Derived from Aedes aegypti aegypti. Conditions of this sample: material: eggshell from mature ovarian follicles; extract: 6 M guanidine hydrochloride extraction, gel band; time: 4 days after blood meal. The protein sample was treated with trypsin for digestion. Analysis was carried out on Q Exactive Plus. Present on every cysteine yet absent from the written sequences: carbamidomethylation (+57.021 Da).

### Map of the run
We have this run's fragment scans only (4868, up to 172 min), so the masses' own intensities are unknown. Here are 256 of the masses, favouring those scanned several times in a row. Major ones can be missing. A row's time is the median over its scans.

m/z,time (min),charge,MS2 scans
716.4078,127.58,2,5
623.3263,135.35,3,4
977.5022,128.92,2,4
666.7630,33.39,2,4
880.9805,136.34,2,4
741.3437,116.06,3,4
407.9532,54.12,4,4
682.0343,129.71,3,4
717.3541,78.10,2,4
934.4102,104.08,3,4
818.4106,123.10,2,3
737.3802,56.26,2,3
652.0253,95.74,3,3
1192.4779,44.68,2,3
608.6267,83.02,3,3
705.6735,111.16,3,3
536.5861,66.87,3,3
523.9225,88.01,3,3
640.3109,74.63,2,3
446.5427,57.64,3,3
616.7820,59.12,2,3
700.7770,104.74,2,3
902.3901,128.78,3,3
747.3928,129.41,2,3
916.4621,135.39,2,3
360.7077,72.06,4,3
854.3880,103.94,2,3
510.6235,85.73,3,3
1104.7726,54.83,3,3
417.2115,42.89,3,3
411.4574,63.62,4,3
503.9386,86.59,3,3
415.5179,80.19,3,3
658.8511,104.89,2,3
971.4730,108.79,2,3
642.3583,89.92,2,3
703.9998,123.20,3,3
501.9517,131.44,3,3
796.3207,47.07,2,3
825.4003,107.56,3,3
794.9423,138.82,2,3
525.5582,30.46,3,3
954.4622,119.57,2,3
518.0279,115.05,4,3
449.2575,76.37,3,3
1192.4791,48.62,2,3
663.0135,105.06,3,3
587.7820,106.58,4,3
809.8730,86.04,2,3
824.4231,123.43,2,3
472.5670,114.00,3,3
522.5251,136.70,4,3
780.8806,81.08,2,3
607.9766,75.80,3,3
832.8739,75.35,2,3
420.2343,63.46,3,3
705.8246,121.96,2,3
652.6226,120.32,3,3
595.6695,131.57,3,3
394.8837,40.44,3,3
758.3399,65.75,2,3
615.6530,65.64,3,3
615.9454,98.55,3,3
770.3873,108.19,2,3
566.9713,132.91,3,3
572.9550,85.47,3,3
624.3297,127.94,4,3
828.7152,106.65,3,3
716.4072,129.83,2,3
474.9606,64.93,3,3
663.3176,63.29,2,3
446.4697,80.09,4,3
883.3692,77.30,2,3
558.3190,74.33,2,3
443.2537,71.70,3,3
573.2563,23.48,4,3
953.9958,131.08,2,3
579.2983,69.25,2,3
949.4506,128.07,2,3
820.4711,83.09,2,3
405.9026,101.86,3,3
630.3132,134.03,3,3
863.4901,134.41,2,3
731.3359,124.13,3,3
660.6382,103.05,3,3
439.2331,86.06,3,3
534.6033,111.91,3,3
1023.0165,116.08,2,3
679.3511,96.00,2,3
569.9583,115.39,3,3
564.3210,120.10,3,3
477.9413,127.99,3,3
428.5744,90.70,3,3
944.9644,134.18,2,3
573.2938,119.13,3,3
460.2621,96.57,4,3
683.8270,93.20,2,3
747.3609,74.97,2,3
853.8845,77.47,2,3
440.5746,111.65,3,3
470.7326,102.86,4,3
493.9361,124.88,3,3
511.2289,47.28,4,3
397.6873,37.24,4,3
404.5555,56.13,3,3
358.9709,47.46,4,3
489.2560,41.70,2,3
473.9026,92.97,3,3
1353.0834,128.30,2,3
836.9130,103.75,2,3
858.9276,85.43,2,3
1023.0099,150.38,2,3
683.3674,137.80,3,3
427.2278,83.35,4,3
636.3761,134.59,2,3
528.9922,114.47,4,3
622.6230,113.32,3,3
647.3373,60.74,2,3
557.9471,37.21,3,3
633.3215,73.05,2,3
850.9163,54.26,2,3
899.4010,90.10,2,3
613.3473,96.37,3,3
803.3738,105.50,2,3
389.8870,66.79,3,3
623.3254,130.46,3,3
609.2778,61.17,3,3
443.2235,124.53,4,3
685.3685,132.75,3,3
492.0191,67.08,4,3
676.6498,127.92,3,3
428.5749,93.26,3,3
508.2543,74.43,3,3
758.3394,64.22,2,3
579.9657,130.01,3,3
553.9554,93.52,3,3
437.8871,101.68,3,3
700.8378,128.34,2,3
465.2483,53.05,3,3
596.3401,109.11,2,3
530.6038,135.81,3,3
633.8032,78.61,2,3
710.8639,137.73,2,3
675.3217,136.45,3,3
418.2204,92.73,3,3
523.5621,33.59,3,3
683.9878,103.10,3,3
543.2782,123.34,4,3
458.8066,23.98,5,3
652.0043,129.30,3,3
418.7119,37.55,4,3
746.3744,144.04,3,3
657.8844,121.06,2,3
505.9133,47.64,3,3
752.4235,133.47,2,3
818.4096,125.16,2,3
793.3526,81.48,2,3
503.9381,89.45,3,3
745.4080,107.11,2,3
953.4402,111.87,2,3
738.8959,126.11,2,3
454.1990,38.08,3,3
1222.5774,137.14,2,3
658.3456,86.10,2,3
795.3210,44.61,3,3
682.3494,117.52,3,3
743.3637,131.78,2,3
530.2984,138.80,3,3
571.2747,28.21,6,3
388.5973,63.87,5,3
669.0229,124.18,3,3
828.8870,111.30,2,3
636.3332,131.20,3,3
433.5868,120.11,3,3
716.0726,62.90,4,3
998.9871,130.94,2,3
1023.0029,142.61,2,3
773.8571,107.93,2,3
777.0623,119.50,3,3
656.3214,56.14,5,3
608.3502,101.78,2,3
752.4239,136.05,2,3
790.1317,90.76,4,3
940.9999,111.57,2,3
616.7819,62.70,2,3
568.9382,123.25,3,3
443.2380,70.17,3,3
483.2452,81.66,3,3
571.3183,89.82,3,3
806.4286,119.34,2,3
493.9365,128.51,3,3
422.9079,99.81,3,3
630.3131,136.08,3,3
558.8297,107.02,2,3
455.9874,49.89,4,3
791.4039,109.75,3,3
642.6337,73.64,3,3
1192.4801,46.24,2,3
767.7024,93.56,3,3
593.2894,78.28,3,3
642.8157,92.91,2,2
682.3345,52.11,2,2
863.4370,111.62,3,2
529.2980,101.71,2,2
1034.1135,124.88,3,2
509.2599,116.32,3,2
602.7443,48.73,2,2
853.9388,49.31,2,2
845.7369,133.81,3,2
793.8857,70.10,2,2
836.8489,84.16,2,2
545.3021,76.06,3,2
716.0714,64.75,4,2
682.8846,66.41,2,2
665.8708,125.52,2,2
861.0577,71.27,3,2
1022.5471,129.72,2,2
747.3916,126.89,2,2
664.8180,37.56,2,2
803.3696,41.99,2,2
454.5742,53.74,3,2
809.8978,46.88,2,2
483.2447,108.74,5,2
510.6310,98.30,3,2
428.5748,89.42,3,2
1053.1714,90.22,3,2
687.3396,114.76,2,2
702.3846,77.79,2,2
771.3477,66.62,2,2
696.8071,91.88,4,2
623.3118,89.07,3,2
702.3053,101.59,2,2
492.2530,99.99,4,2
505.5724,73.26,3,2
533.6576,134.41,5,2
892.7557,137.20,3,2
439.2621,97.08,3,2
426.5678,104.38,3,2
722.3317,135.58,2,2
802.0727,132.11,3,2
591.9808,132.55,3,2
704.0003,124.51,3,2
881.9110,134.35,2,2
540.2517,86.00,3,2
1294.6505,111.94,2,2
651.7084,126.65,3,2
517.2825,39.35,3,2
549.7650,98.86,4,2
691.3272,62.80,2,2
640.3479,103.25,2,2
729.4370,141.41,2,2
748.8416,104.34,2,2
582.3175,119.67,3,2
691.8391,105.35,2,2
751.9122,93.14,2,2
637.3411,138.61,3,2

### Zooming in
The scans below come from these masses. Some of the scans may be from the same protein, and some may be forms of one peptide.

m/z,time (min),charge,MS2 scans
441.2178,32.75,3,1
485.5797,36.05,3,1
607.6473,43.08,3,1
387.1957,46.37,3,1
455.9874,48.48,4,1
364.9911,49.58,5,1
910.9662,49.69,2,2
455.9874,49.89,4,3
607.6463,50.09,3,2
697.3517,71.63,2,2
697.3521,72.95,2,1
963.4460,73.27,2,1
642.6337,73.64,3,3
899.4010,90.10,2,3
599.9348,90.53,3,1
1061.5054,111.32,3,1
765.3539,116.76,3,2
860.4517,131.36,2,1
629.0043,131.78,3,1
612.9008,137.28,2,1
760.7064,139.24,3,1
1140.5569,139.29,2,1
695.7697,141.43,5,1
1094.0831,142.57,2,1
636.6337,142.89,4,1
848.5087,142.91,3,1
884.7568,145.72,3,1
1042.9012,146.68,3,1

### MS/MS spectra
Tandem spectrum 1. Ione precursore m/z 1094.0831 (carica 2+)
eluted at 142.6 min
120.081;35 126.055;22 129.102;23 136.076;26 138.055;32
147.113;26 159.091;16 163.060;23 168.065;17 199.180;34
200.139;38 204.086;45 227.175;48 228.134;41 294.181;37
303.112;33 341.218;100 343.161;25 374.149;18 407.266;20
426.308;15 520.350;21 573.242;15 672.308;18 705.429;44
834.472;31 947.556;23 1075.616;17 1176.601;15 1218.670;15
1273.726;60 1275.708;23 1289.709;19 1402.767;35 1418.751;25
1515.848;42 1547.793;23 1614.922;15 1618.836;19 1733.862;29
Suggested sequence: CAAAAQVIEPFLLTALQQSR, good, 90%
Peak annotations:
mz,ion
120.081,immonium F
303.112,b3
341.218,internal QVI
374.149,b4
573.242,b6
672.308,b7
1273.726,y11
1402.767,y12
1515.848,y13
1614.922,y14

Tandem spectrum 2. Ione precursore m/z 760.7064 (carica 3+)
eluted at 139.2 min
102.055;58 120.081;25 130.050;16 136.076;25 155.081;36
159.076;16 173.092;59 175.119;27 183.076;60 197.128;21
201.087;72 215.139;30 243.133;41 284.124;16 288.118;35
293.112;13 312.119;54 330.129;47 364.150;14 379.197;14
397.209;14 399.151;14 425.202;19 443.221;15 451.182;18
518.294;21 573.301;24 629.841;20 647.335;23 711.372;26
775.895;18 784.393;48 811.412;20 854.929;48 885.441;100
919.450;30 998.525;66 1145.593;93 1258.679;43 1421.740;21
Suggested sequence: EAELESAEYLFITHETLER, firm, 99%
Peak annotations:
mz,ion
102.055,a1
120.081,immonium F
136.076,immonium Y
159.076,internal SA
173.092,a2
175.119,y1
183.076,b2-H2O
197.128,internal IT-H2O
201.087,b2
215.139,internal IT
243.133,internal EL
288.118,internal ESA
293.112,internal EY
312.119,b3-H2O
330.129,b3
364.150,internal AEY
425.202,b4-H2O
451.182,internal SAEY
518.294,y4
573.301,y9^2
629.841,y10^2
647.335,y5
711.372,y11^2
775.895,y12^2
784.393,y6
811.412,y13^2
854.929,y14^2
885.441,y7
919.450,y15^2
998.525,y8
1145.593,y9
1258.679,y10
1421.740,y11

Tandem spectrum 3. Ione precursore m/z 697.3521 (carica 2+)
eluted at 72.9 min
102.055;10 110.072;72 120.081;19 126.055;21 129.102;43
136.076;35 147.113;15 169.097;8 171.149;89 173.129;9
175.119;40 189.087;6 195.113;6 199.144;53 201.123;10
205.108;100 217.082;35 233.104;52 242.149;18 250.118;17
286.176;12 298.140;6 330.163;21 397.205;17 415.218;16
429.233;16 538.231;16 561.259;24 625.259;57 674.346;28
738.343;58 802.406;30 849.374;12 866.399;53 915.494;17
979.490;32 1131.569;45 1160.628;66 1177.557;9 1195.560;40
Suggested sequence: VVSELQLSTM(+15.99)DR, firm, 99%
Peak annotations:
mz,ion
102.055,immonium E
171.149,a2
173.129,internal LS-CO
175.119,y1
189.087,internal ST
199.144,b2
201.123,internal LS
217.082,internal SE
242.149,internal LQ
286.176,b3
330.163,internal SEL
397.205,b4-H2O
415.218,b4
429.233,internal VSEL
538.231,y4
561.259,y5-CH4SO
625.259,y5
674.346,y6-CH4SO
738.343,y6
802.406,y7-CH4SO
849.374,y7-NH3
866.399,y7
915.494,y8-CH4SO
979.490,y8
1131.569,y10-CH4SO
1177.557,y10-H2O
1195.560,y10

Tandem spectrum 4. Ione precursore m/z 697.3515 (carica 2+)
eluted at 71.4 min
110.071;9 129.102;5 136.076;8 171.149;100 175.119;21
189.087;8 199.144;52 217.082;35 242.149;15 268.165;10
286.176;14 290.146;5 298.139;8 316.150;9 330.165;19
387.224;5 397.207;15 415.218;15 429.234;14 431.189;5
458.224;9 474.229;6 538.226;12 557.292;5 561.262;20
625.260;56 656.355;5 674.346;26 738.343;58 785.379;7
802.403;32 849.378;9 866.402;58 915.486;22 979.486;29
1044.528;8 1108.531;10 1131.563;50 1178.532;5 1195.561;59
Same precursor as scan 3, but 2 min earlier. Recurring here: that scan's b4, y1, y4, y5, y6, y7, y8 and y10.
Suggested sequence: VVSELQLSTM(+15.99)DR, firm, 99%
Peak annotations:
mz,ion
171.149,a2
175.119,y1
189.087,internal ST
199.144,b2
217.082,internal SE
242.149,internal LQ
268.165,b3-H2O
286.176,b3
290.146,y2
298.139,internal VSE-H2O
316.150,internal VSE
330.165,internal SEL
387.224,a4
397.207,b4-H2O
415.218,b4
429.234,internal VSEL
458.224,internal SELQ
474.229,y4-CH4SO
538.226,y4
561.262,y5-CH4SO
625.260,y5
656.355,b6
674.346,y6-CH4SO
738.343,y6
802.403,y7-CH4SO
849.378,y7-NH3
866.402,y7
915.486,y8-CH4SO
979.486,y8
1044.528,y9-CH4SO
1108.531,y9
1131.563,y10-CH4SO
1178.532,y10-NH3
1195.561,y10

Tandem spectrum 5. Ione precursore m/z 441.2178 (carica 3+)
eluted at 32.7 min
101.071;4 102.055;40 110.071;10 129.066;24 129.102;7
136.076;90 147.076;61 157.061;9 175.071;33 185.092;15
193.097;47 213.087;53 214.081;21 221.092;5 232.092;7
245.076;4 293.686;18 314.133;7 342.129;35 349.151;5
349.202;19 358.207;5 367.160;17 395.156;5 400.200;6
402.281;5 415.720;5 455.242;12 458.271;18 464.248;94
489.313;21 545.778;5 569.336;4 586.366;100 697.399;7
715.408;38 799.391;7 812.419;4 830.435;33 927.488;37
Suggested sequence: SSGYPDEPSVRK, firm, 99%
Peak annotations:
mz,ion
102.055,immonium E
129.102,y1-H2O
136.076,immonium Y
147.076,a2
157.061,b2-H2O
175.071,b2
185.092,internal PS
193.097,internal GY-CO
213.087,internal PD
214.081,b3-H2O
221.092,internal GY
232.092,b3
245.076,internal DE
293.686,y5^2
314.133,internal EPS
342.129,internal PDE
349.202,y6-H2O^2
358.207,y6^2
367.160,a4
395.156,b4
402.281,y3
415.720,y7^2
455.242,y8-H2O^2
464.248,y8^2
489.313,y4
545.778,y9^2
569.336,y5-NH3
586.366,y5
697.399,y6-H2O
715.408,y6
812.419,y7-H2O
830.435,y7
927.488,y8

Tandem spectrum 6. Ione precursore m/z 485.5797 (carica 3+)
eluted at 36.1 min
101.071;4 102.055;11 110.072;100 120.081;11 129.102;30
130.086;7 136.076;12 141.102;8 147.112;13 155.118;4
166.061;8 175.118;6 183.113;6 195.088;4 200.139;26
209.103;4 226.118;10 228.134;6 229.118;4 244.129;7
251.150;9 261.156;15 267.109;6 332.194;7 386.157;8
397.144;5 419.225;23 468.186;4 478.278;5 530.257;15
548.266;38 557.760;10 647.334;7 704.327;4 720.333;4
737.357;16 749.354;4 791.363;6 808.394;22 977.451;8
Suggested sequence: NIIHGSDAVESANK, firm, 99%
Peak annotations:
mz,ion
102.055,immonium E
110.072,immonium H
129.102,y1-H2O
130.086,y1-NH3
147.112,y1
195.088,internal HG
200.139,a2
228.134,b2
229.118,internal VE
244.129,y2-NH3
251.150,internal IH
261.156,y2
332.194,y3
397.144,internal HGSD
419.225,y4
478.278,b4
530.257,y5-H2O
548.266,y5
557.760,y11^2
647.334,y6
720.333,b7-NH3
737.357,b7
791.363,b8-NH3
808.394,b8
977.451,y10

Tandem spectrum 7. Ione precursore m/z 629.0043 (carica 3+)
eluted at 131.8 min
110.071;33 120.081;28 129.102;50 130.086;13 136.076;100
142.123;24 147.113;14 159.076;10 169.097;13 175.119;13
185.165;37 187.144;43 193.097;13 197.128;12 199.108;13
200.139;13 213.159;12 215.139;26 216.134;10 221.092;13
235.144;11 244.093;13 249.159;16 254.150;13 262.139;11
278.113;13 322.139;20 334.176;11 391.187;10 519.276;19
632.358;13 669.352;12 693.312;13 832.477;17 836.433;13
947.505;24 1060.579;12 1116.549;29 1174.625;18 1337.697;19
Suggested sequence: LTGYIYNLDSIIKEDK, firm, 99%
Peak annotations:
mz,ion
129.102,y1-H2O
130.086,y1-NH3
136.076,immonium Y
147.113,y1
159.076,internal TG
187.144,a2
193.097,internal GY-CO
197.128,b2-H2O
215.139,b2
221.092,internal GY
254.150,b3-H2O
262.139,y2
278.113,internal YN
322.139,internal TGY
334.176,internal GYI
519.276,y4
632.358,y5
669.352,y11^2
832.477,y7
947.505,y8
1060.579,y9
1174.625,y10
1337.697,y11

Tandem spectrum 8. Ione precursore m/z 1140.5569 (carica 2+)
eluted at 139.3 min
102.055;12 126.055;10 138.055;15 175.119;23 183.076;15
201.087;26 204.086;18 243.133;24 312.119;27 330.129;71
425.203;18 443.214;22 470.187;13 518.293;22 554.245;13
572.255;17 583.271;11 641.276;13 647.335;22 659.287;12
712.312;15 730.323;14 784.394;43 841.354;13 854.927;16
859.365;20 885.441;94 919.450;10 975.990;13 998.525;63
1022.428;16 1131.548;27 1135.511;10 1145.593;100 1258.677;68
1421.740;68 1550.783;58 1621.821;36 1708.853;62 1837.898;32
The same neutral mass as scan 2, in a different charge state and at about the same time. Recurring here: that scan's y6, y7, y8, y9, y10, y11, y14^2 and y15^2.
Suggested sequence: EAELESAEYLFITHETLER, firm, 99%
Peak annotations:
mz,ion
102.055,a1
175.119,y1
183.076,b2-H2O
201.087,b2
243.133,internal EL
312.119,b3-H2O
330.129,b3
425.203,b4-H2O
443.214,b4
518.293,y4
554.245,b5-H2O
572.255,b5
641.276,b6-H2O
647.335,y5
659.287,b6
712.312,b7-H2O
730.323,b7
784.394,y6
841.354,b8-H2O
854.927,y14^2
859.365,b8
885.441,y7
919.450,y15^2
975.990,y16^2
998.525,y8
1022.428,b9
1131.548,parent-H2O^2
1135.511,b10
1145.593,y9
1258.677,y10
1421.740,y11
1550.783,y12
1621.821,y13
1708.853,y14
1837.898,y15

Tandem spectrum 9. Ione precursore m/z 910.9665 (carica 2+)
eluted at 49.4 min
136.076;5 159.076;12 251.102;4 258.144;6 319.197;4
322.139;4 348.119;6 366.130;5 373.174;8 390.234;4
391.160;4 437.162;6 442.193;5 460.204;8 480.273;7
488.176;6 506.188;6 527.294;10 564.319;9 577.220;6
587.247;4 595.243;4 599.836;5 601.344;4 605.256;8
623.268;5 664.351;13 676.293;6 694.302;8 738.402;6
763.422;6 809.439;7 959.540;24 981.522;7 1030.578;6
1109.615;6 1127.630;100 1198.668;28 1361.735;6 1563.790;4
Suggested sequence: SAVDSYAPAPVVHHATAK, firm, 99%
Peak annotations:
mz,ion
136.076,immonium Y
159.076,b2
251.102,internal SY
258.144,b3
319.197,y3
322.139,internal SYA
348.119,internal DSY-H2O
366.130,internal DSY
373.174,b4
390.234,y4
442.193,b5-H2O
460.204,b5
480.273,y9^2
527.294,y5
564.319,y11^2
599.836,y12^2
601.344,internal PAPVVH
605.256,b6-H2O
623.268,b6
664.351,y6
676.293,b7-H2O
694.302,b7
763.422,y7
959.540,y9
1030.578,y10
1109.615,y11-H2O
1127.630,y11
1198.668,y12
1361.735,y13
1563.790,y15

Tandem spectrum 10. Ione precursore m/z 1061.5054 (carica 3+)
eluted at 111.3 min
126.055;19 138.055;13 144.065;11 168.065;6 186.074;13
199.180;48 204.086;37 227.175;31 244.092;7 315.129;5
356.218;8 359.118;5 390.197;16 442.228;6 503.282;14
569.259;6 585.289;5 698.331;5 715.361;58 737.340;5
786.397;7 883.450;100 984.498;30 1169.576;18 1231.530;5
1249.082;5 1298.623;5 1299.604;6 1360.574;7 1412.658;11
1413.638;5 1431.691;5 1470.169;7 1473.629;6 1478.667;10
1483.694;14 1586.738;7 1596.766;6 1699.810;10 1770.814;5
Suggested sequence: LLENDTGFTETHEVIANEGQTPAPDINEK, firm, 99%
Peak annotations:
mz,ion
199.180,a2
227.175,b2
244.092,internal EN
315.129,internal ANE
356.218,b3
359.118,internal END
390.197,y3
442.228,y8^2
503.282,y4
569.259,internal PDINE
585.289,b5
698.331,y6-NH3
715.361,y6
786.397,y7
883.450,y8
984.498,y9
1169.576,y11
1249.082,y23^2
1298.623,y12
1299.604,y24^2
1412.658,y13
1470.169,y27-NH3^2
1478.667,y27^2
1483.694,y14
1586.738,b14
1596.766,y15
1699.810,b15

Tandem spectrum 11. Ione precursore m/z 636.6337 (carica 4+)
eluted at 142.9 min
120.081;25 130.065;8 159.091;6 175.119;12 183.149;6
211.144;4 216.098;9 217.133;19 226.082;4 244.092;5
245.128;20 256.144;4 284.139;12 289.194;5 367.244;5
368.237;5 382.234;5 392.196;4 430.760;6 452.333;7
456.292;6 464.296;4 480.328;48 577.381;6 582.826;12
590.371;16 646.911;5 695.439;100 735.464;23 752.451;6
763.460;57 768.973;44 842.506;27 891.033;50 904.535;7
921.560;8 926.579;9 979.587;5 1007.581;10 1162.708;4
Suggested sequence: RPILPWPFFPLPRPILFPALR, firm, 99%
Peak annotations:
mz,ion
120.081,immonium F
159.091,immonium W
175.119,y1
183.149,internal PI-CO
211.144,internal PI
217.133,internal PF-CO
245.128,internal PF
256.144,internal PW-CO
284.139,internal PW
289.194,b5^2
367.244,b3
382.234,b6^2
392.196,internal PFF
430.760,b7^2
452.333,a4
456.292,y4
464.296,internal PLPR
480.328,b4
577.381,b5
590.371,y10^2
646.911,y11^2
695.439,y12^2
735.464,a6
763.460,b6
768.973,y13^2
842.506,y14^2
891.033,y15^2
926.579,y8
979.587,a8
1007.581,b8
1162.708,y10-NH3

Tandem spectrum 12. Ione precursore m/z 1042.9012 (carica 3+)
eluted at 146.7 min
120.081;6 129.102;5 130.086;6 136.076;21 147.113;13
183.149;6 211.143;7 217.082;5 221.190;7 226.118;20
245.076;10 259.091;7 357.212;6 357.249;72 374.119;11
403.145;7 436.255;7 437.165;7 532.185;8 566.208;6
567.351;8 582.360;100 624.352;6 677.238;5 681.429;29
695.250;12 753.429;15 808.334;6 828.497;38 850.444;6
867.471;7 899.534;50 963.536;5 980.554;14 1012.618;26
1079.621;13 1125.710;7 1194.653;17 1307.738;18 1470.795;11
Suggested sequence: LGVSPLWNIVDIYGTDEELLAFVPQPLK, good, 90%
Peak annotations:
mz,ion
120.081,immonium F
129.102,y1-H2O
130.086,y1-NH3
136.076,immonium Y
147.113,y1
183.149,internal PL-CO
211.143,internal PL
217.082,internal TD
226.118,internal PQ
245.076,internal DE
259.091,internal EE
357.212,b4
357.249,y3
374.119,internal DEE
403.145,internal GTDE
436.255,b5-H2O
437.165,internal YGTD
567.351,b6
582.360,y5
624.352,internal PLWNI
681.429,y6
753.429,b7
828.497,y7
850.444,b8-NH3
867.471,b8
899.534,y8
963.536,b9-NH3
980.554,b9
1012.618,y9
1079.621,b10
1125.710,y10
1194.653,b11
1307.738,b12
1470.795,b13

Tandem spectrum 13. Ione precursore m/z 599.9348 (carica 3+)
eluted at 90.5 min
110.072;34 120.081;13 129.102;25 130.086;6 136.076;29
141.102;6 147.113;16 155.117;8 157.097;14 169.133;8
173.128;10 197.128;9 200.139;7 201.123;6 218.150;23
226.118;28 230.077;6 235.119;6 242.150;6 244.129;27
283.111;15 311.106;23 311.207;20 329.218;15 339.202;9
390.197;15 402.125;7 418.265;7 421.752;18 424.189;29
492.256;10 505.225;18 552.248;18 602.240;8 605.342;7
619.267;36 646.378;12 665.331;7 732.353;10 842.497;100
Suggested sequence: M(+15.99)YIQLGDDNLNDGDAK, firm, 99%
Peak annotations:
mz,ion
129.102,y1-H2O
130.086,y1-NH3
136.076,immonium Y
147.113,y1
200.139,y2-H2O
201.123,y2-NH3
218.150,y2
283.111,a2
311.106,b2
390.197,y4
402.125,internal GDDN
424.189,b3
505.225,y5
552.248,b4
602.240,y6-NH3
619.267,y6
665.331,b5
732.353,y7

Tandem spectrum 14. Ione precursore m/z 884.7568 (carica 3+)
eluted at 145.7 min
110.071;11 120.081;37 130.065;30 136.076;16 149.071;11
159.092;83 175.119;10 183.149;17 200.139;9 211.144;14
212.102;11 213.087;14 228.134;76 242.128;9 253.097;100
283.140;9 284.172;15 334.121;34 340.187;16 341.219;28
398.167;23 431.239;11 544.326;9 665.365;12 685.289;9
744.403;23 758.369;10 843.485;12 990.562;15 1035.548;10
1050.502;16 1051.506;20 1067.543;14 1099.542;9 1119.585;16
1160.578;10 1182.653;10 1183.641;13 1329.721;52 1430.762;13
Suggested sequence: WM(+15.99)PNADFGTWTPLEFVAELFHK, good, 90%
Peak annotations:
mz,ion
110.071,immonium H
120.081,immonium F
159.092,immonium W
283.140,internal PNA
284.172,y2
334.121,b2
340.187,internal PLE
398.167,internal PNAD
431.239,y3
544.326,y4
665.365,y11^2
744.403,y6
843.485,y7
1119.585,y9
1329.721,y11
1430.762,y12

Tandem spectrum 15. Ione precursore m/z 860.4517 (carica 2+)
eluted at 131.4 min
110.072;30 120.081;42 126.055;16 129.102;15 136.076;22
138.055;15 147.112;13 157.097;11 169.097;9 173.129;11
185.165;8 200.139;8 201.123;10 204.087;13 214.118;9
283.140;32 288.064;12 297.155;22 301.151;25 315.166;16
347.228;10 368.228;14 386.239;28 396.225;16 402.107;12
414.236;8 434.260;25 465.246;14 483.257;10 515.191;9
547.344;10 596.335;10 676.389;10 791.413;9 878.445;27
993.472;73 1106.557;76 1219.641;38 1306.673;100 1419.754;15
Suggested sequence: VGGSISLLDSDEISSLK, firm, 99%
Peak annotations:
mz,ion
129.102,a2
147.112,y1
157.097,b2
173.129,internal SI-CO
201.123,internal SI
214.118,b3
283.140,b4-H2O
301.151,b4
315.166,internal GGSI
347.228,y3
386.239,a5
396.225,b5-H2O
414.236,b5
434.260,y4
483.257,b6-H2O
547.344,y5
596.335,b7-H2O
676.389,y6
791.413,y7
878.445,y8
993.472,y9
1106.557,y10
1219.641,y11
1306.673,y12
1419.754,y13

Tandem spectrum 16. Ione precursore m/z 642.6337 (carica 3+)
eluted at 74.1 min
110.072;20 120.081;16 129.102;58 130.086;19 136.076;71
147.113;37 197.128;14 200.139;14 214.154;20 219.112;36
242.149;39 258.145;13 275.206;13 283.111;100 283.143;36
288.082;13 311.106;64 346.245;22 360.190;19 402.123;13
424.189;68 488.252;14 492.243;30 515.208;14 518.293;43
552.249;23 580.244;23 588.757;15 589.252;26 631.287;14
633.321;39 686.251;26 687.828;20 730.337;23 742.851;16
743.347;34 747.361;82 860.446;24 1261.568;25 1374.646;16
Compared with scan 13, the neutral mass is about 128.10 Da heavier. Recurring here: scan 13's b2, b3, b4 and y1. Shifted by that mass: scan 13's y2 to 346.245 (y3 here), y4 to 518.293 (y5 here), y5 to 633.321 (y6 here), y6 to 747.361 (y7 here), y7 to 860.446 (y8 here).
Suggested sequence: M(+15.99)YIQLGDDNLNDGDAKK, firm, 99%
Peak annotations:
mz,ion
129.102,y1-H2O
130.086,y1-NH3
136.076,immonium Y
147.113,y1
200.139,internal AK
214.154,internal IQ-CO
242.149,internal IQ
275.206,y2
283.111,a2
288.082,internal GDD
311.106,b2
346.245,y3
360.190,b3-CH4SO
402.123,internal GDDN
424.189,b3
488.252,b4-CH4SO
518.293,y5
552.249,b4
631.287,y12^2
633.321,y6
687.828,y13^2
730.337,y7-NH3
742.851,y14-H2O^2
743.347,y14-NH3^2
747.361,y7
860.446,y8
1261.568,y12
1374.646,y13

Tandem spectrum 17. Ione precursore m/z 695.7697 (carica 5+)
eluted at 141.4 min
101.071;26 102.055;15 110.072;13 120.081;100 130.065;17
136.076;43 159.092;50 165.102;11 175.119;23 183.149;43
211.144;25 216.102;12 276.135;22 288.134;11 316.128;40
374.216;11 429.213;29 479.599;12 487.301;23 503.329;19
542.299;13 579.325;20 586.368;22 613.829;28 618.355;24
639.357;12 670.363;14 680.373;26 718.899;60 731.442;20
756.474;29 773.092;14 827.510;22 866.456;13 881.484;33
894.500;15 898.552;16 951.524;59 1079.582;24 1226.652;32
Suggested sequence: WELLQQM(+15.99)NVGTRPINLEPIFQGYIDSLKR, firm, 99%
Peak annotations:
mz,ion
101.071,immonium Q
102.055,immonium E
120.081,immonium F
136.076,immonium Y
159.092,immonium W
175.119,y1
183.149,internal PI-CO
211.144,internal PI
276.135,internal FQ
288.134,a2
316.128,b2
429.213,b3
479.599,y12^3
503.329,y4
542.299,b4
613.829,y10^2
618.355,y5
718.899,y12^2
731.442,y6
773.092,y20^3
894.500,y7
951.524,y8
1079.582,y9
1226.652,y10

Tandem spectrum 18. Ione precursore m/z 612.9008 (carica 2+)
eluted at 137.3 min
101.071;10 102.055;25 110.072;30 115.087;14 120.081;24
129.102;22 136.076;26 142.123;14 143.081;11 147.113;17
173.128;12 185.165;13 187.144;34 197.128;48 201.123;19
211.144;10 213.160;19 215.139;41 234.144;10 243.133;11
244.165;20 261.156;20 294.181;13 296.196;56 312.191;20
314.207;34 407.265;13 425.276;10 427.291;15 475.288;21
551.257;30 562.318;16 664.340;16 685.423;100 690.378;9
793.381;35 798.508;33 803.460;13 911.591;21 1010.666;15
Suggested sequence: ITVLLPLTINK, firm, 99%
Peak annotations:
mz,ion
129.102,y1-H2O
147.113,y1
173.128,internal TV-CO
185.165,internal VL-CO
187.144,a2
197.128,b2-H2O
201.123,internal TV
211.144,internal LP
213.160,internal VL
215.139,b2
261.156,y2
294.181,internal PLT-H2O
296.196,b3-H2O
312.191,internal PLT
314.207,b3
425.276,internal LPLT
427.291,b4
475.288,y4
685.423,y6
798.508,y7
911.591,y8
1010.666,y9

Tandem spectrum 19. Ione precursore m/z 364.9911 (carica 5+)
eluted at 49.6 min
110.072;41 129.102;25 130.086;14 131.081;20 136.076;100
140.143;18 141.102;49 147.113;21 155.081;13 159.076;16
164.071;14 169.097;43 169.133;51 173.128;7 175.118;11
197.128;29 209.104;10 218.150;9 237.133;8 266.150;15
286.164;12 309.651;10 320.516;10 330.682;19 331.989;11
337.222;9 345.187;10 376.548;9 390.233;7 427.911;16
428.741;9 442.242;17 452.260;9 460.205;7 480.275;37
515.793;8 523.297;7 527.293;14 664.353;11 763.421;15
The same neutral mass as scan 9, in a different charge state and at about the same time. Recurring here: that scan's b2, b5, y4, y5, y6, y7 and y9^2.
Suggested sequence: SAVDSYAPAPVVHHATAK, firm, 99%
Peak annotations:
mz,ion
110.072,immonium H
129.102,y1-H2O
130.086,y1-NH3
131.081,a2
136.076,immonium Y
141.102,internal AP-CO
147.113,y1
159.076,b2
169.097,internal AP
169.133,internal PV-CO
197.128,internal PV
209.104,internal HA
218.150,y2
237.133,internal VH
266.150,internal PAP
320.516,y9^3
376.548,y11^3
390.233,y4
460.205,b5
480.275,y9^2
515.793,y10^2
527.293,y5
664.353,y6
763.421,y7

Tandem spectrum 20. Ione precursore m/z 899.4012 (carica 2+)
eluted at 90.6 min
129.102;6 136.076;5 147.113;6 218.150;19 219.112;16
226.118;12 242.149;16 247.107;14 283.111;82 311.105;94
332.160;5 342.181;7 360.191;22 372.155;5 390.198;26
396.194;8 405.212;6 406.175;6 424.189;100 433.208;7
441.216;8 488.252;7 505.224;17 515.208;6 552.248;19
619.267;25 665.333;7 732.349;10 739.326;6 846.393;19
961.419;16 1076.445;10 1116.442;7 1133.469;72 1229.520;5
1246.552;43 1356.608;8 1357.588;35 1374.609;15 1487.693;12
The same neutral mass as scan 13, at another charge and at about the same time. Shared peaks include that scan's b4, b5, y1, y2, y4, y5, y6 and y7.
Suggested sequence: M(+15.99)YIQLGDDNLNDGDAK, firm, 99%
Peak annotations:
mz,ion
129.102,y1-H2O
136.076,immonium Y
147.113,y1
218.150,y2
242.149,internal IQ
247.107,b2-CH4SO
283.111,a2
311.105,b2
360.191,b3-CH4SO
390.198,y4
396.194,a3
405.212,internal YIQ
406.175,b3-H2O
424.189,b3
488.252,b4-CH4SO
505.224,y5
552.248,b4
619.267,y6
665.333,b5
732.349,y7
846.393,y8
961.419,y9
1076.445,y10
1116.442,y11-NH3
1133.469,y11
1229.520,y12-NH3
1246.552,y12
1356.608,y13-H2O
1357.588,y13-NH3
1374.609,y13
1487.693,y14

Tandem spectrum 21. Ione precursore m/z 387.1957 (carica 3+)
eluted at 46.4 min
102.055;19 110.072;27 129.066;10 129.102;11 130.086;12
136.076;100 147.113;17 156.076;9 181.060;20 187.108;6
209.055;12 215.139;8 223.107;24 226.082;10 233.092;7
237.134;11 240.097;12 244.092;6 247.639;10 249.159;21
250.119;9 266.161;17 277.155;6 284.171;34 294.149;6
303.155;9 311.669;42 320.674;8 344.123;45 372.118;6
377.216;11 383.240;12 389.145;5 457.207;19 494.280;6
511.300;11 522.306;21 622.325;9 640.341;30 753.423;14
Suggested sequence: ENYLEQVHK, firm, 99%
Peak annotations:
mz,ion
102.055,a1
110.072,immonium H
129.102,y1-H2O
130.086,y1-NH3
136.076,immonium Y
147.113,y1
226.082,b2-H2O
237.134,internal VH
244.092,b2
247.639,y4-NH3^2
249.159,internal YL-CO
266.161,y2-H2O
277.155,internal YL
284.171,y2
311.669,y5-H2O^2
320.674,y5^2
377.216,y6^2
383.240,y3
389.145,b3-H2O
511.300,y4
622.325,y5-H2O
640.341,y5
753.423,y6

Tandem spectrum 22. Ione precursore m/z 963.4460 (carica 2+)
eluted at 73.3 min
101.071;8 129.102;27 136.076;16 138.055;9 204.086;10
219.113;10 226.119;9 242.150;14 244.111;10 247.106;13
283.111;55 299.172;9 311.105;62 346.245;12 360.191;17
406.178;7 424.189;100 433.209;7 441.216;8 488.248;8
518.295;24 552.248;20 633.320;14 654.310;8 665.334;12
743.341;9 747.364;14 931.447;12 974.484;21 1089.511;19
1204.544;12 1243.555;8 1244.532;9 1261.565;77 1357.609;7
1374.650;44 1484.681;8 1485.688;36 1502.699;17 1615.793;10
Same neutral mass as scan 16, in a different charge state. Shared peaks include that scan's b3, b4, y3, y5, y6, y7, y12 and y13.
Suggested sequence: M(+15.99)YIQLGDDNLNDGDAKK, firm, 99%
Peak annotations:
mz,ion
101.071,immonium Q
129.102,y1-H2O
136.076,immonium Y
242.150,internal IQ
247.106,b2-CH4SO
283.111,a2
299.172,internal QLG
311.105,b2
346.245,y3
360.191,b3-CH4SO
406.178,b3-H2O
424.189,b3
488.248,b4-CH4SO
518.295,y5
552.248,b4
633.320,y6
665.334,b5
743.341,y14-NH3^2
747.364,y7
931.447,parent-CH4SO^2
974.484,y9
1089.511,y10
1204.544,y11
1243.555,y12-H2O
1244.532,y12-NH3
1261.565,y12
1357.609,y13-NH3
1374.650,y13
1485.688,y14-NH3
1502.699,y14
1615.793,y15

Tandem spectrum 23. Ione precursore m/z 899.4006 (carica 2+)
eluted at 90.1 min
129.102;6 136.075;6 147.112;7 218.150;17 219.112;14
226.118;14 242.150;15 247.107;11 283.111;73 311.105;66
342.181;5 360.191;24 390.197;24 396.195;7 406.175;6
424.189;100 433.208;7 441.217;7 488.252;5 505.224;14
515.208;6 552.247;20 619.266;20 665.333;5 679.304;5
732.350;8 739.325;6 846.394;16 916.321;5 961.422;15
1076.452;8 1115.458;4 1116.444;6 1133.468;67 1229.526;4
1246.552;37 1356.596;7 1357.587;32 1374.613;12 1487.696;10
Same precursor as scan 20. Recurring here: scan 20's y7, y8, y9, y10, y11, y12, y13 and y14.
Suggested sequence: M(+15.99)YIQLGDDNLNDGDAK, firm, 99%
Peak annotations:
mz,ion
129.102,y1-H2O
136.075,immonium Y
147.112,y1
218.150,y2
242.150,internal IQ
247.107,b2-CH4SO
283.111,a2
311.105,b2
360.191,b3-CH4SO
390.197,y4
396.195,a3
406.175,b3-H2O
424.189,b3
488.252,b4-CH4SO
505.224,y5
552.247,b4
619.266,y6
665.333,b5
732.350,y7
846.394,y8
961.422,y9
1076.452,y10
1115.458,y11-H2O
1116.444,y11-NH3
1133.468,y11
1229.526,y12-NH3
1246.552,y12
1356.596,y13-H2O
1357.587,y13-NH3
1374.613,y13
1487.696,y14

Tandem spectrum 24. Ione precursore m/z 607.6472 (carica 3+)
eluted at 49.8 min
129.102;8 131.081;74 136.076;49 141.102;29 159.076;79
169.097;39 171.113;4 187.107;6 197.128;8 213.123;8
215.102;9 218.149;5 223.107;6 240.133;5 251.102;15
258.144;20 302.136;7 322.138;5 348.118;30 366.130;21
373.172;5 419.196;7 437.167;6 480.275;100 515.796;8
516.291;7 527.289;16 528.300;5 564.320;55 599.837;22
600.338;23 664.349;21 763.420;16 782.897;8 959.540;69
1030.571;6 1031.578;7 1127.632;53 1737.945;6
The same neutral mass as scan 19, in a different charge state and at about the same time. The peaks in common include that scan's b2, y2, y5, y6, y7, y9^2 and y10^2.
Suggested sequence: SAVDSYAPAPVVHHATAK, firm, 99%
Peak annotations:
mz,ion
129.102,y1-H2O
131.081,a2
136.076,immonium Y
141.102,internal AP-CO
159.076,b2
169.097,internal AP
171.113,internal AV
187.107,y4-NH3^2
197.128,internal PV
215.102,internal VD
218.149,y2
223.107,internal SY-CO
240.133,b3-H2O
251.102,internal SY
258.144,b3
302.136,internal VDS
322.138,internal SYA
348.118,internal DSY-H2O
366.130,internal DSY
373.172,b4
437.167,internal DSYA
480.275,y9^2
515.796,y10^2
527.289,y5
564.320,y11^2
599.837,y12^2
600.338,y12^2+i
664.349,y6
763.420,y7
959.540,y9
1030.571,y10
1031.578,y10+i
1127.632,y11

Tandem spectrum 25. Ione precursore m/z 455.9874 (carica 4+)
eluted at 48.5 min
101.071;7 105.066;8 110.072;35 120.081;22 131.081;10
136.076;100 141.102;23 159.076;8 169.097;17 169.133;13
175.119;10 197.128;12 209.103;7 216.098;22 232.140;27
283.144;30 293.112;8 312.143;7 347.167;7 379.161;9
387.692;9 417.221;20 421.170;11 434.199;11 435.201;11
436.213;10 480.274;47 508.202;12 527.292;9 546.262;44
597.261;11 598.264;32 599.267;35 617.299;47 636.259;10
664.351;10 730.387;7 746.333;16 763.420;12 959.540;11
The same neutral mass as scan 24, in a different charge state. The peaks in common include scan 24's b2, y5, y6, y7, y9 and y9^2.
Suggested sequence: SAVDSYAPAPVVHHATAK, good, 90%
Peak annotations:
mz,ion
110.072,immonium H
131.081,a2
136.076,immonium Y
159.076,b2
480.274,y9^2
527.292,y5
664.351,y6
763.420,y7
959.540,y9

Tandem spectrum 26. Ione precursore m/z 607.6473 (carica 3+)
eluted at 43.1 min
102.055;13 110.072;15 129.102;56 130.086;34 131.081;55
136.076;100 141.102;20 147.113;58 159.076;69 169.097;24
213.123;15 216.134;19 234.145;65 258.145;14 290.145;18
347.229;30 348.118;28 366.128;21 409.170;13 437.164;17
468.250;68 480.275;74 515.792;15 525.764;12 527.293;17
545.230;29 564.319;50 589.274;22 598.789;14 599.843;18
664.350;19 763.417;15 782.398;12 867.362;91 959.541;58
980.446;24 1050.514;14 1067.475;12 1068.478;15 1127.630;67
Same precursor as scan 24, but 7 min earlier. Shared peaks include that scan's y6, y7, y9, y9^2, y10^2, y11, y11^2 and y12^2.
Suggested sequence: SAVDSYAPAPVVHHATAK, firm, 99%
Peak annotations:
mz,ion
110.072,immonium H
129.102,y1-H2O
130.086,y1-NH3
131.081,a2
136.076,immonium Y
141.102,internal AP-CO
147.113,y1
159.076,b2
169.097,internal AP
258.145,b3
348.118,internal DSY-H2O
366.128,internal DSY
437.164,internal DSYA
480.275,y9^2
515.792,y10^2
527.293,y5
564.319,y11^2
599.843,y12^2
664.350,y6
763.417,y7
782.398,y15^2
959.541,y9
1127.630,y11

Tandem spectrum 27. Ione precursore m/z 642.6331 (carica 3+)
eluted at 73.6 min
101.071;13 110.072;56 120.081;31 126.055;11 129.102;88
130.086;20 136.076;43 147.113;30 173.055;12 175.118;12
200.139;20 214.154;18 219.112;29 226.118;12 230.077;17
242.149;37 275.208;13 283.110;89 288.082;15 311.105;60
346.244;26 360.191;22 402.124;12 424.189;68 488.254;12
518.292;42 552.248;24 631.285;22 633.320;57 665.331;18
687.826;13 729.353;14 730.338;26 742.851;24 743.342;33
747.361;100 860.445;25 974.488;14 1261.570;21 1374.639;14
The same neutral mass as scan 22, in a different charge state and at about the same time. Recurring here: scan 22's b5, y3, y5, y6, y7, y9, y12 and y13.
Suggested sequence: M(+15.99)YIQLGDDNLNDGDAKK, firm, 99%
Peak annotations:
mz,ion
101.071,immonium Q
129.102,y1-H2O
130.086,y1-NH3
136.076,immonium Y
147.113,y1
173.055,internal GD
200.139,internal AK
214.154,internal IQ-CO
230.077,internal DN
242.149,internal IQ
275.208,y2
283.110,a2
288.082,internal GDD
311.105,b2
346.244,y3
360.191,b3-CH4SO
402.124,internal GDDN
424.189,b3
518.292,y5
552.248,b4
631.285,y12^2
633.320,y6
665.331,b5
687.826,y13^2
729.353,y7-H2O
730.338,y7-NH3
742.851,y14-H2O^2
743.342,y14-NH3^2
747.361,y7
860.445,y8
974.488,y9
1261.570,y12
1374.639,y13

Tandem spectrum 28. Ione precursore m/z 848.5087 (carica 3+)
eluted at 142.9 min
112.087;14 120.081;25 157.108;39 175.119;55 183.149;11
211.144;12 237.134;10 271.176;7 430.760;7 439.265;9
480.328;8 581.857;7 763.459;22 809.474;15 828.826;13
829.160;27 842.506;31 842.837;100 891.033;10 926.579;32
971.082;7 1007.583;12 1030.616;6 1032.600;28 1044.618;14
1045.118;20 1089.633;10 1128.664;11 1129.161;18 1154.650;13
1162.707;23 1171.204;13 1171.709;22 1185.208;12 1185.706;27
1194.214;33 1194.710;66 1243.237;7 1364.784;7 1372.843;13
Same neutral mass as scan 11, at another charge and at about the same time. Shared peaks include scan 11's b4, b6, b7^2, b8, y1, y8, y14^2 and y15^2.
Suggested sequence: RPILPWPFFPLPRPILFPALR, firm, 99%
Peak annotations:
mz,ion
112.087,immonium R-NH3
120.081,immonium F
157.108,y1-H2O
175.119,y1
183.149,internal PI-CO
211.144,internal PI
237.134,b2-NH3
271.176,y2-NH3
430.760,b7^2
439.265,y4-NH3
480.328,b4
581.857,y10-NH3^2
763.459,b6
809.474,b13^2
842.506,y14^2
842.837,parent-NH3^3
891.033,y15^2
926.579,y8
971.082,b16^2
1007.583,b8
1032.600,y17^2
1044.618,b17^2
1045.118,b17^2+i
1128.664,b19^2
1129.161,b19^2+i
1154.650,b9
1162.707,y10-NH3
1185.208,b20^2
1185.706,y20-NH3^2
1194.214,y20^2
1194.710,y20^2+i
1364.784,b11
1372.843,y12-NH3

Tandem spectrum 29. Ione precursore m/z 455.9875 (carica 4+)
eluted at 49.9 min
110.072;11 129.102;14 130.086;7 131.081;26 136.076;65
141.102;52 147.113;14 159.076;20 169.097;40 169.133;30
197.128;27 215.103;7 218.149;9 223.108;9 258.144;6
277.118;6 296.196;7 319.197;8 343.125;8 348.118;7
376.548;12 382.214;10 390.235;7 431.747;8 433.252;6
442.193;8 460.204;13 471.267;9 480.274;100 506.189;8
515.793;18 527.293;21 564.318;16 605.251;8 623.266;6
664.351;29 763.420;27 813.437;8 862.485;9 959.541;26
Same precursor as scan 25. Recurring here: scan 25's b2, y5, y6, y7, y9 and y9^2.
Suggested sequence: SAVDSYAPAPVVHHATAK, firm, 99%
Peak annotations:
mz,ion
110.072,immonium H
129.102,y1-H2O
130.086,y1-NH3
131.081,a2
136.076,immonium Y
141.102,internal AP-CO
147.113,y1
159.076,b2
169.097,internal AP
169.133,internal PV-CO
197.128,internal PV
215.103,internal VD
218.149,y2
258.144,b3
296.196,internal PVV
319.197,y3
376.548,y11^3
382.214,y7^2
390.235,y4
431.747,y8^2
433.252,internal PVVH
442.193,b5-H2O
460.204,b5
471.267,y9-H2O^2
480.274,y9^2
515.793,y10^2
527.293,y5
564.318,y11^2
605.251,b6-H2O
623.266,b6
664.351,y6
763.420,y7
862.485,y8
959.541,y9

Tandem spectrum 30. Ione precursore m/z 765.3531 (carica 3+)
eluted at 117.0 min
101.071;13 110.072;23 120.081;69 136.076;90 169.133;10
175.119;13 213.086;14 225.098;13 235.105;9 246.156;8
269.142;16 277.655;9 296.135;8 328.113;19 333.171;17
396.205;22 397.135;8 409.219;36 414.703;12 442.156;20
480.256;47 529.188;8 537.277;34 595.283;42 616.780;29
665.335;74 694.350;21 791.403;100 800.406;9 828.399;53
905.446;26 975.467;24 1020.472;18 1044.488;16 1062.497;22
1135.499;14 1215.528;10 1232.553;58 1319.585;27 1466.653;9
Suggested sequence: HSALQQYFSPDDNPVDAYAR, firm, 99%
Peak annotations:
mz,ion
101.071,immonium Q
110.072,immonium H
120.081,immonium F
136.076,immonium Y
175.119,y1
213.086,internal PD
225.098,b2
235.105,internal FS
246.156,y2
269.142,b5^2
296.135,b3
328.113,internal PDD
333.171,b6^2
396.205,y7^2
409.219,b4
414.703,b7^2
442.156,internal PDDN
480.256,y4
537.277,b5
595.283,y5
616.780,y11^2
665.335,b6
694.350,y6
791.403,y7
800.406,a7
828.399,b7
905.446,y8
975.467,b8
1020.472,y9
1044.488,b9-H2O
1062.497,b9
1135.499,y10
1215.528,y11-NH3
1232.553,y11
1319.585,y12
1466.653,y13

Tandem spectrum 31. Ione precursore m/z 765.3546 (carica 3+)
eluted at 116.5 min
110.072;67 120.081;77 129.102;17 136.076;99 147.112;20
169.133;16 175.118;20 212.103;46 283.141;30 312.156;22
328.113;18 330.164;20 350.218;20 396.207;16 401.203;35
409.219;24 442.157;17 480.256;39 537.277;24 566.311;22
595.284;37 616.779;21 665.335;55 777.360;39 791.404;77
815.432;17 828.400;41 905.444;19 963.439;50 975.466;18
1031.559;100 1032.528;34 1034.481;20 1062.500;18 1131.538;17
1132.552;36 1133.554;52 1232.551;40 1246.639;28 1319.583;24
The same precursor as scan 30. Shared peaks include scan 30's y4, y5, y7, y7^2, y8, y11, y11^2 and y12.
Suggested sequence: HSALQQYFSPDDNPVDAYAR, firm, 99%
Peak annotations:
mz,ion
110.072,immonium H
120.081,immonium F
136.076,immonium Y
175.118,y1
212.103,internal NP
312.156,internal PVD
328.113,internal PDD
396.207,y7^2
409.219,b4
442.157,internal PDDN
480.256,y4
537.277,b5
595.284,y5
616.779,y11^2
665.335,b6
791.404,y7
828.400,b7
905.444,y8
975.466,b8
1062.500,b9
1232.551,y11
1319.583,y12

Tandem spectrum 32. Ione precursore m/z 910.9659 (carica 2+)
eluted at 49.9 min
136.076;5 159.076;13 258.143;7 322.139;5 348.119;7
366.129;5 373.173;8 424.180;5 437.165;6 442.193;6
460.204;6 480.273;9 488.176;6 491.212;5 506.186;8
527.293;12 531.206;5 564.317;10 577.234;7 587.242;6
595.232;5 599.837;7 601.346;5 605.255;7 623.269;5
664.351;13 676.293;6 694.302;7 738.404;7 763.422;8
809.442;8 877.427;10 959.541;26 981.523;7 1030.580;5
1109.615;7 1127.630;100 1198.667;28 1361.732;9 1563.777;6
The same precursor as scan 9. Recurring here: that scan's y9^2, y10, y11, y11^2, y12, y12^2, y13 and y15.
Suggested sequence: SAVDSYAPAPVVHHATAK, firm, 99%
Peak annotations:
mz,ion
136.076,immonium Y
159.076,b2
258.143,b3
322.139,internal SYA
348.119,internal DSY-H2O
366.129,internal DSY
373.173,b4
437.165,internal DSYA
442.193,b5-H2O
460.204,b5
480.273,y9^2
527.293,y5
564.317,y11^2
599.837,y12^2
601.346,internal PAPVVH
605.255,b6-H2O
623.269,b6
664.351,y6
676.293,b7-H2O
694.302,b7
763.422,y7
959.541,y9
1030.580,y10
1109.615,y11-H2O
1127.630,y11
1198.667,y12
1361.732,y13
1563.777,y15

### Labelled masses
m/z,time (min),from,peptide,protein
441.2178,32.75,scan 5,SSGYPDEPSVRK,AAEL000318-PA (Q17PF6)
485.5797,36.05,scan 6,NIIHGSDAVESANK,Nucleoside diphosphate kinase (A0A1S4FW19)
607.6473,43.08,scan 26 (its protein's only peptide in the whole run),SAVDSYAPAPVVHHATAK,Histidine-rich glycoprotein-like (A0A903V271) (rests on one peptide)
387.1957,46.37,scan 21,ENYLEQVHK,AAEL014430-PA (Q16GC2)
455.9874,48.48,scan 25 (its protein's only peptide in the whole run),SAVDSYAPAPVVHHATAK,Histidine-rich glycoprotein-like (A0A903V271) (rests on one peptide)
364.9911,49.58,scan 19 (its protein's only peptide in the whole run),SAVDSYAPAPVVHHATAK,Histidine-rich glycoprotein-like (A0A903V271) (rests on one peptide)
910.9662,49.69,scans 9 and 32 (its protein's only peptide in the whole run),SAVDSYAPAPVVHHATAK,Histidine-rich glycoprotein-like (A0A903V271) (rests on one peptide)
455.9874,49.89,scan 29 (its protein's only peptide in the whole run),SAVDSYAPAPVVHHATAK,Histidine-rich glycoprotein-like (A0A903V271) (rests on one peptide)
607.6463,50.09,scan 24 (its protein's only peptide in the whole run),SAVDSYAPAPVVHHATAK,Histidine-rich glycoprotein-like (A0A903V271) (rests on one peptide)
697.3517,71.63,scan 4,VVSELQLSTM(+15.99)DR,AAEL014430-PA (Q16GC2)
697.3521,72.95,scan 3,VVSELQLSTM(+15.99)DR,AAEL014430-PA (Q16GC2)
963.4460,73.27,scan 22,M(+15.99)YIQLGDDNLNDGDAKK,AAEL000318-PA (Q17PF6)
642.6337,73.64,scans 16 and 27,M(+15.99)YIQLGDDNLNDGDAKK,AAEL000318-PA (Q17PF6)
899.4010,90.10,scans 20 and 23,M(+15.99)YIQLGDDNLNDGDAK,AAEL000318-PA (Q17PF6)
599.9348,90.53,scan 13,M(+15.99)YIQLGDDNLNDGDAK,AAEL000318-PA (Q17PF6)
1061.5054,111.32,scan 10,LLENDTGFTETHEVIANEGQTPAPDINEK,Ubiquitin carboxyl-terminal hydrolase (Q16L08)
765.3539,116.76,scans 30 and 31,HSALQQYFSPDDNPVDAYAR,AAEL014430-PA (Q16GC2)
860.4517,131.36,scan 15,VGGSISLLDSDEISSLK,LCH
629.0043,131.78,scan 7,LTGYIYNLDSIIKEDK,LCH
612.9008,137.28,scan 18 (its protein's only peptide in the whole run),ITVLLPLTINK,AP-2 complex subunit alpha (A0A1S4F7R1) (rests on one peptide)
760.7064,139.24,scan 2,EAELESAEYLFITHETLER,AAEL000318-PA (Q17PF6)
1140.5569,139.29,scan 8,EAELESAEYLFITHETLER,AAEL000318-PA (Q17PF6)
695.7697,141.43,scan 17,WELLQQM(+15.99)NVGTRPINLEPIFQGYIDSLKR,"KRT2 of Homo sapiens (or a close relative), a contaminant"
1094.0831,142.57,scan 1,CAAAAQVIEPFLLTALQQSR,AAEL014430-PA (Q16GC2)
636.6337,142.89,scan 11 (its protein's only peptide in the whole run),RPILPWPFFPLPRPILFPALR,AAEL017117-PA (J9HFG4) (rests on one peptide)
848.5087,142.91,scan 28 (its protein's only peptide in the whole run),RPILPWPFFPLPRPILFPALR,AAEL017117-PA (J9HFG4) (rests on one peptide)
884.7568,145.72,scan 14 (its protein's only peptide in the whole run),WM(+15.99)PNADFGTWTPLEFVAELFHK,Dihydropteridine reductase (Q174M9) (rests on one peptide)
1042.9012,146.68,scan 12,LGVSPLWNIVDIYGTDEELLAFVPQPLK,Ubiquitin carboxyl-terminal hydrolase (Q16L08)

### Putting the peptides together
- Scans 1, 3, 4, 21, 30 and 31: 4 peptides of AAEL014430-PA (AaeL_AAEL014430, Q16GC2). These scans cover residues 58-77 and 197-237 of its 285 residues.
- Scans 2, 5, 8, 13, 16, 20, 22, 23 and 27: 4 peptides of AAEL000318-PA (AaeL_AAEL000318, Q17PF6). These scans cover residues 33-51, 54-65 and 211-227 of its 294 residues.
- Scans 7 and 15: 2 peptides of Ferritin (LCH, Q6Y8E8). These scans cover residues 120-136 and 189-204 of its 221 residues.
- Scans 10 and 12: 2 peptides of Ubiquitin carboxyl-terminal hydrolase (AaeL_AAEL012807, Q16L08). These scans cover residues 21-48 and 134-162 of its 228 residues.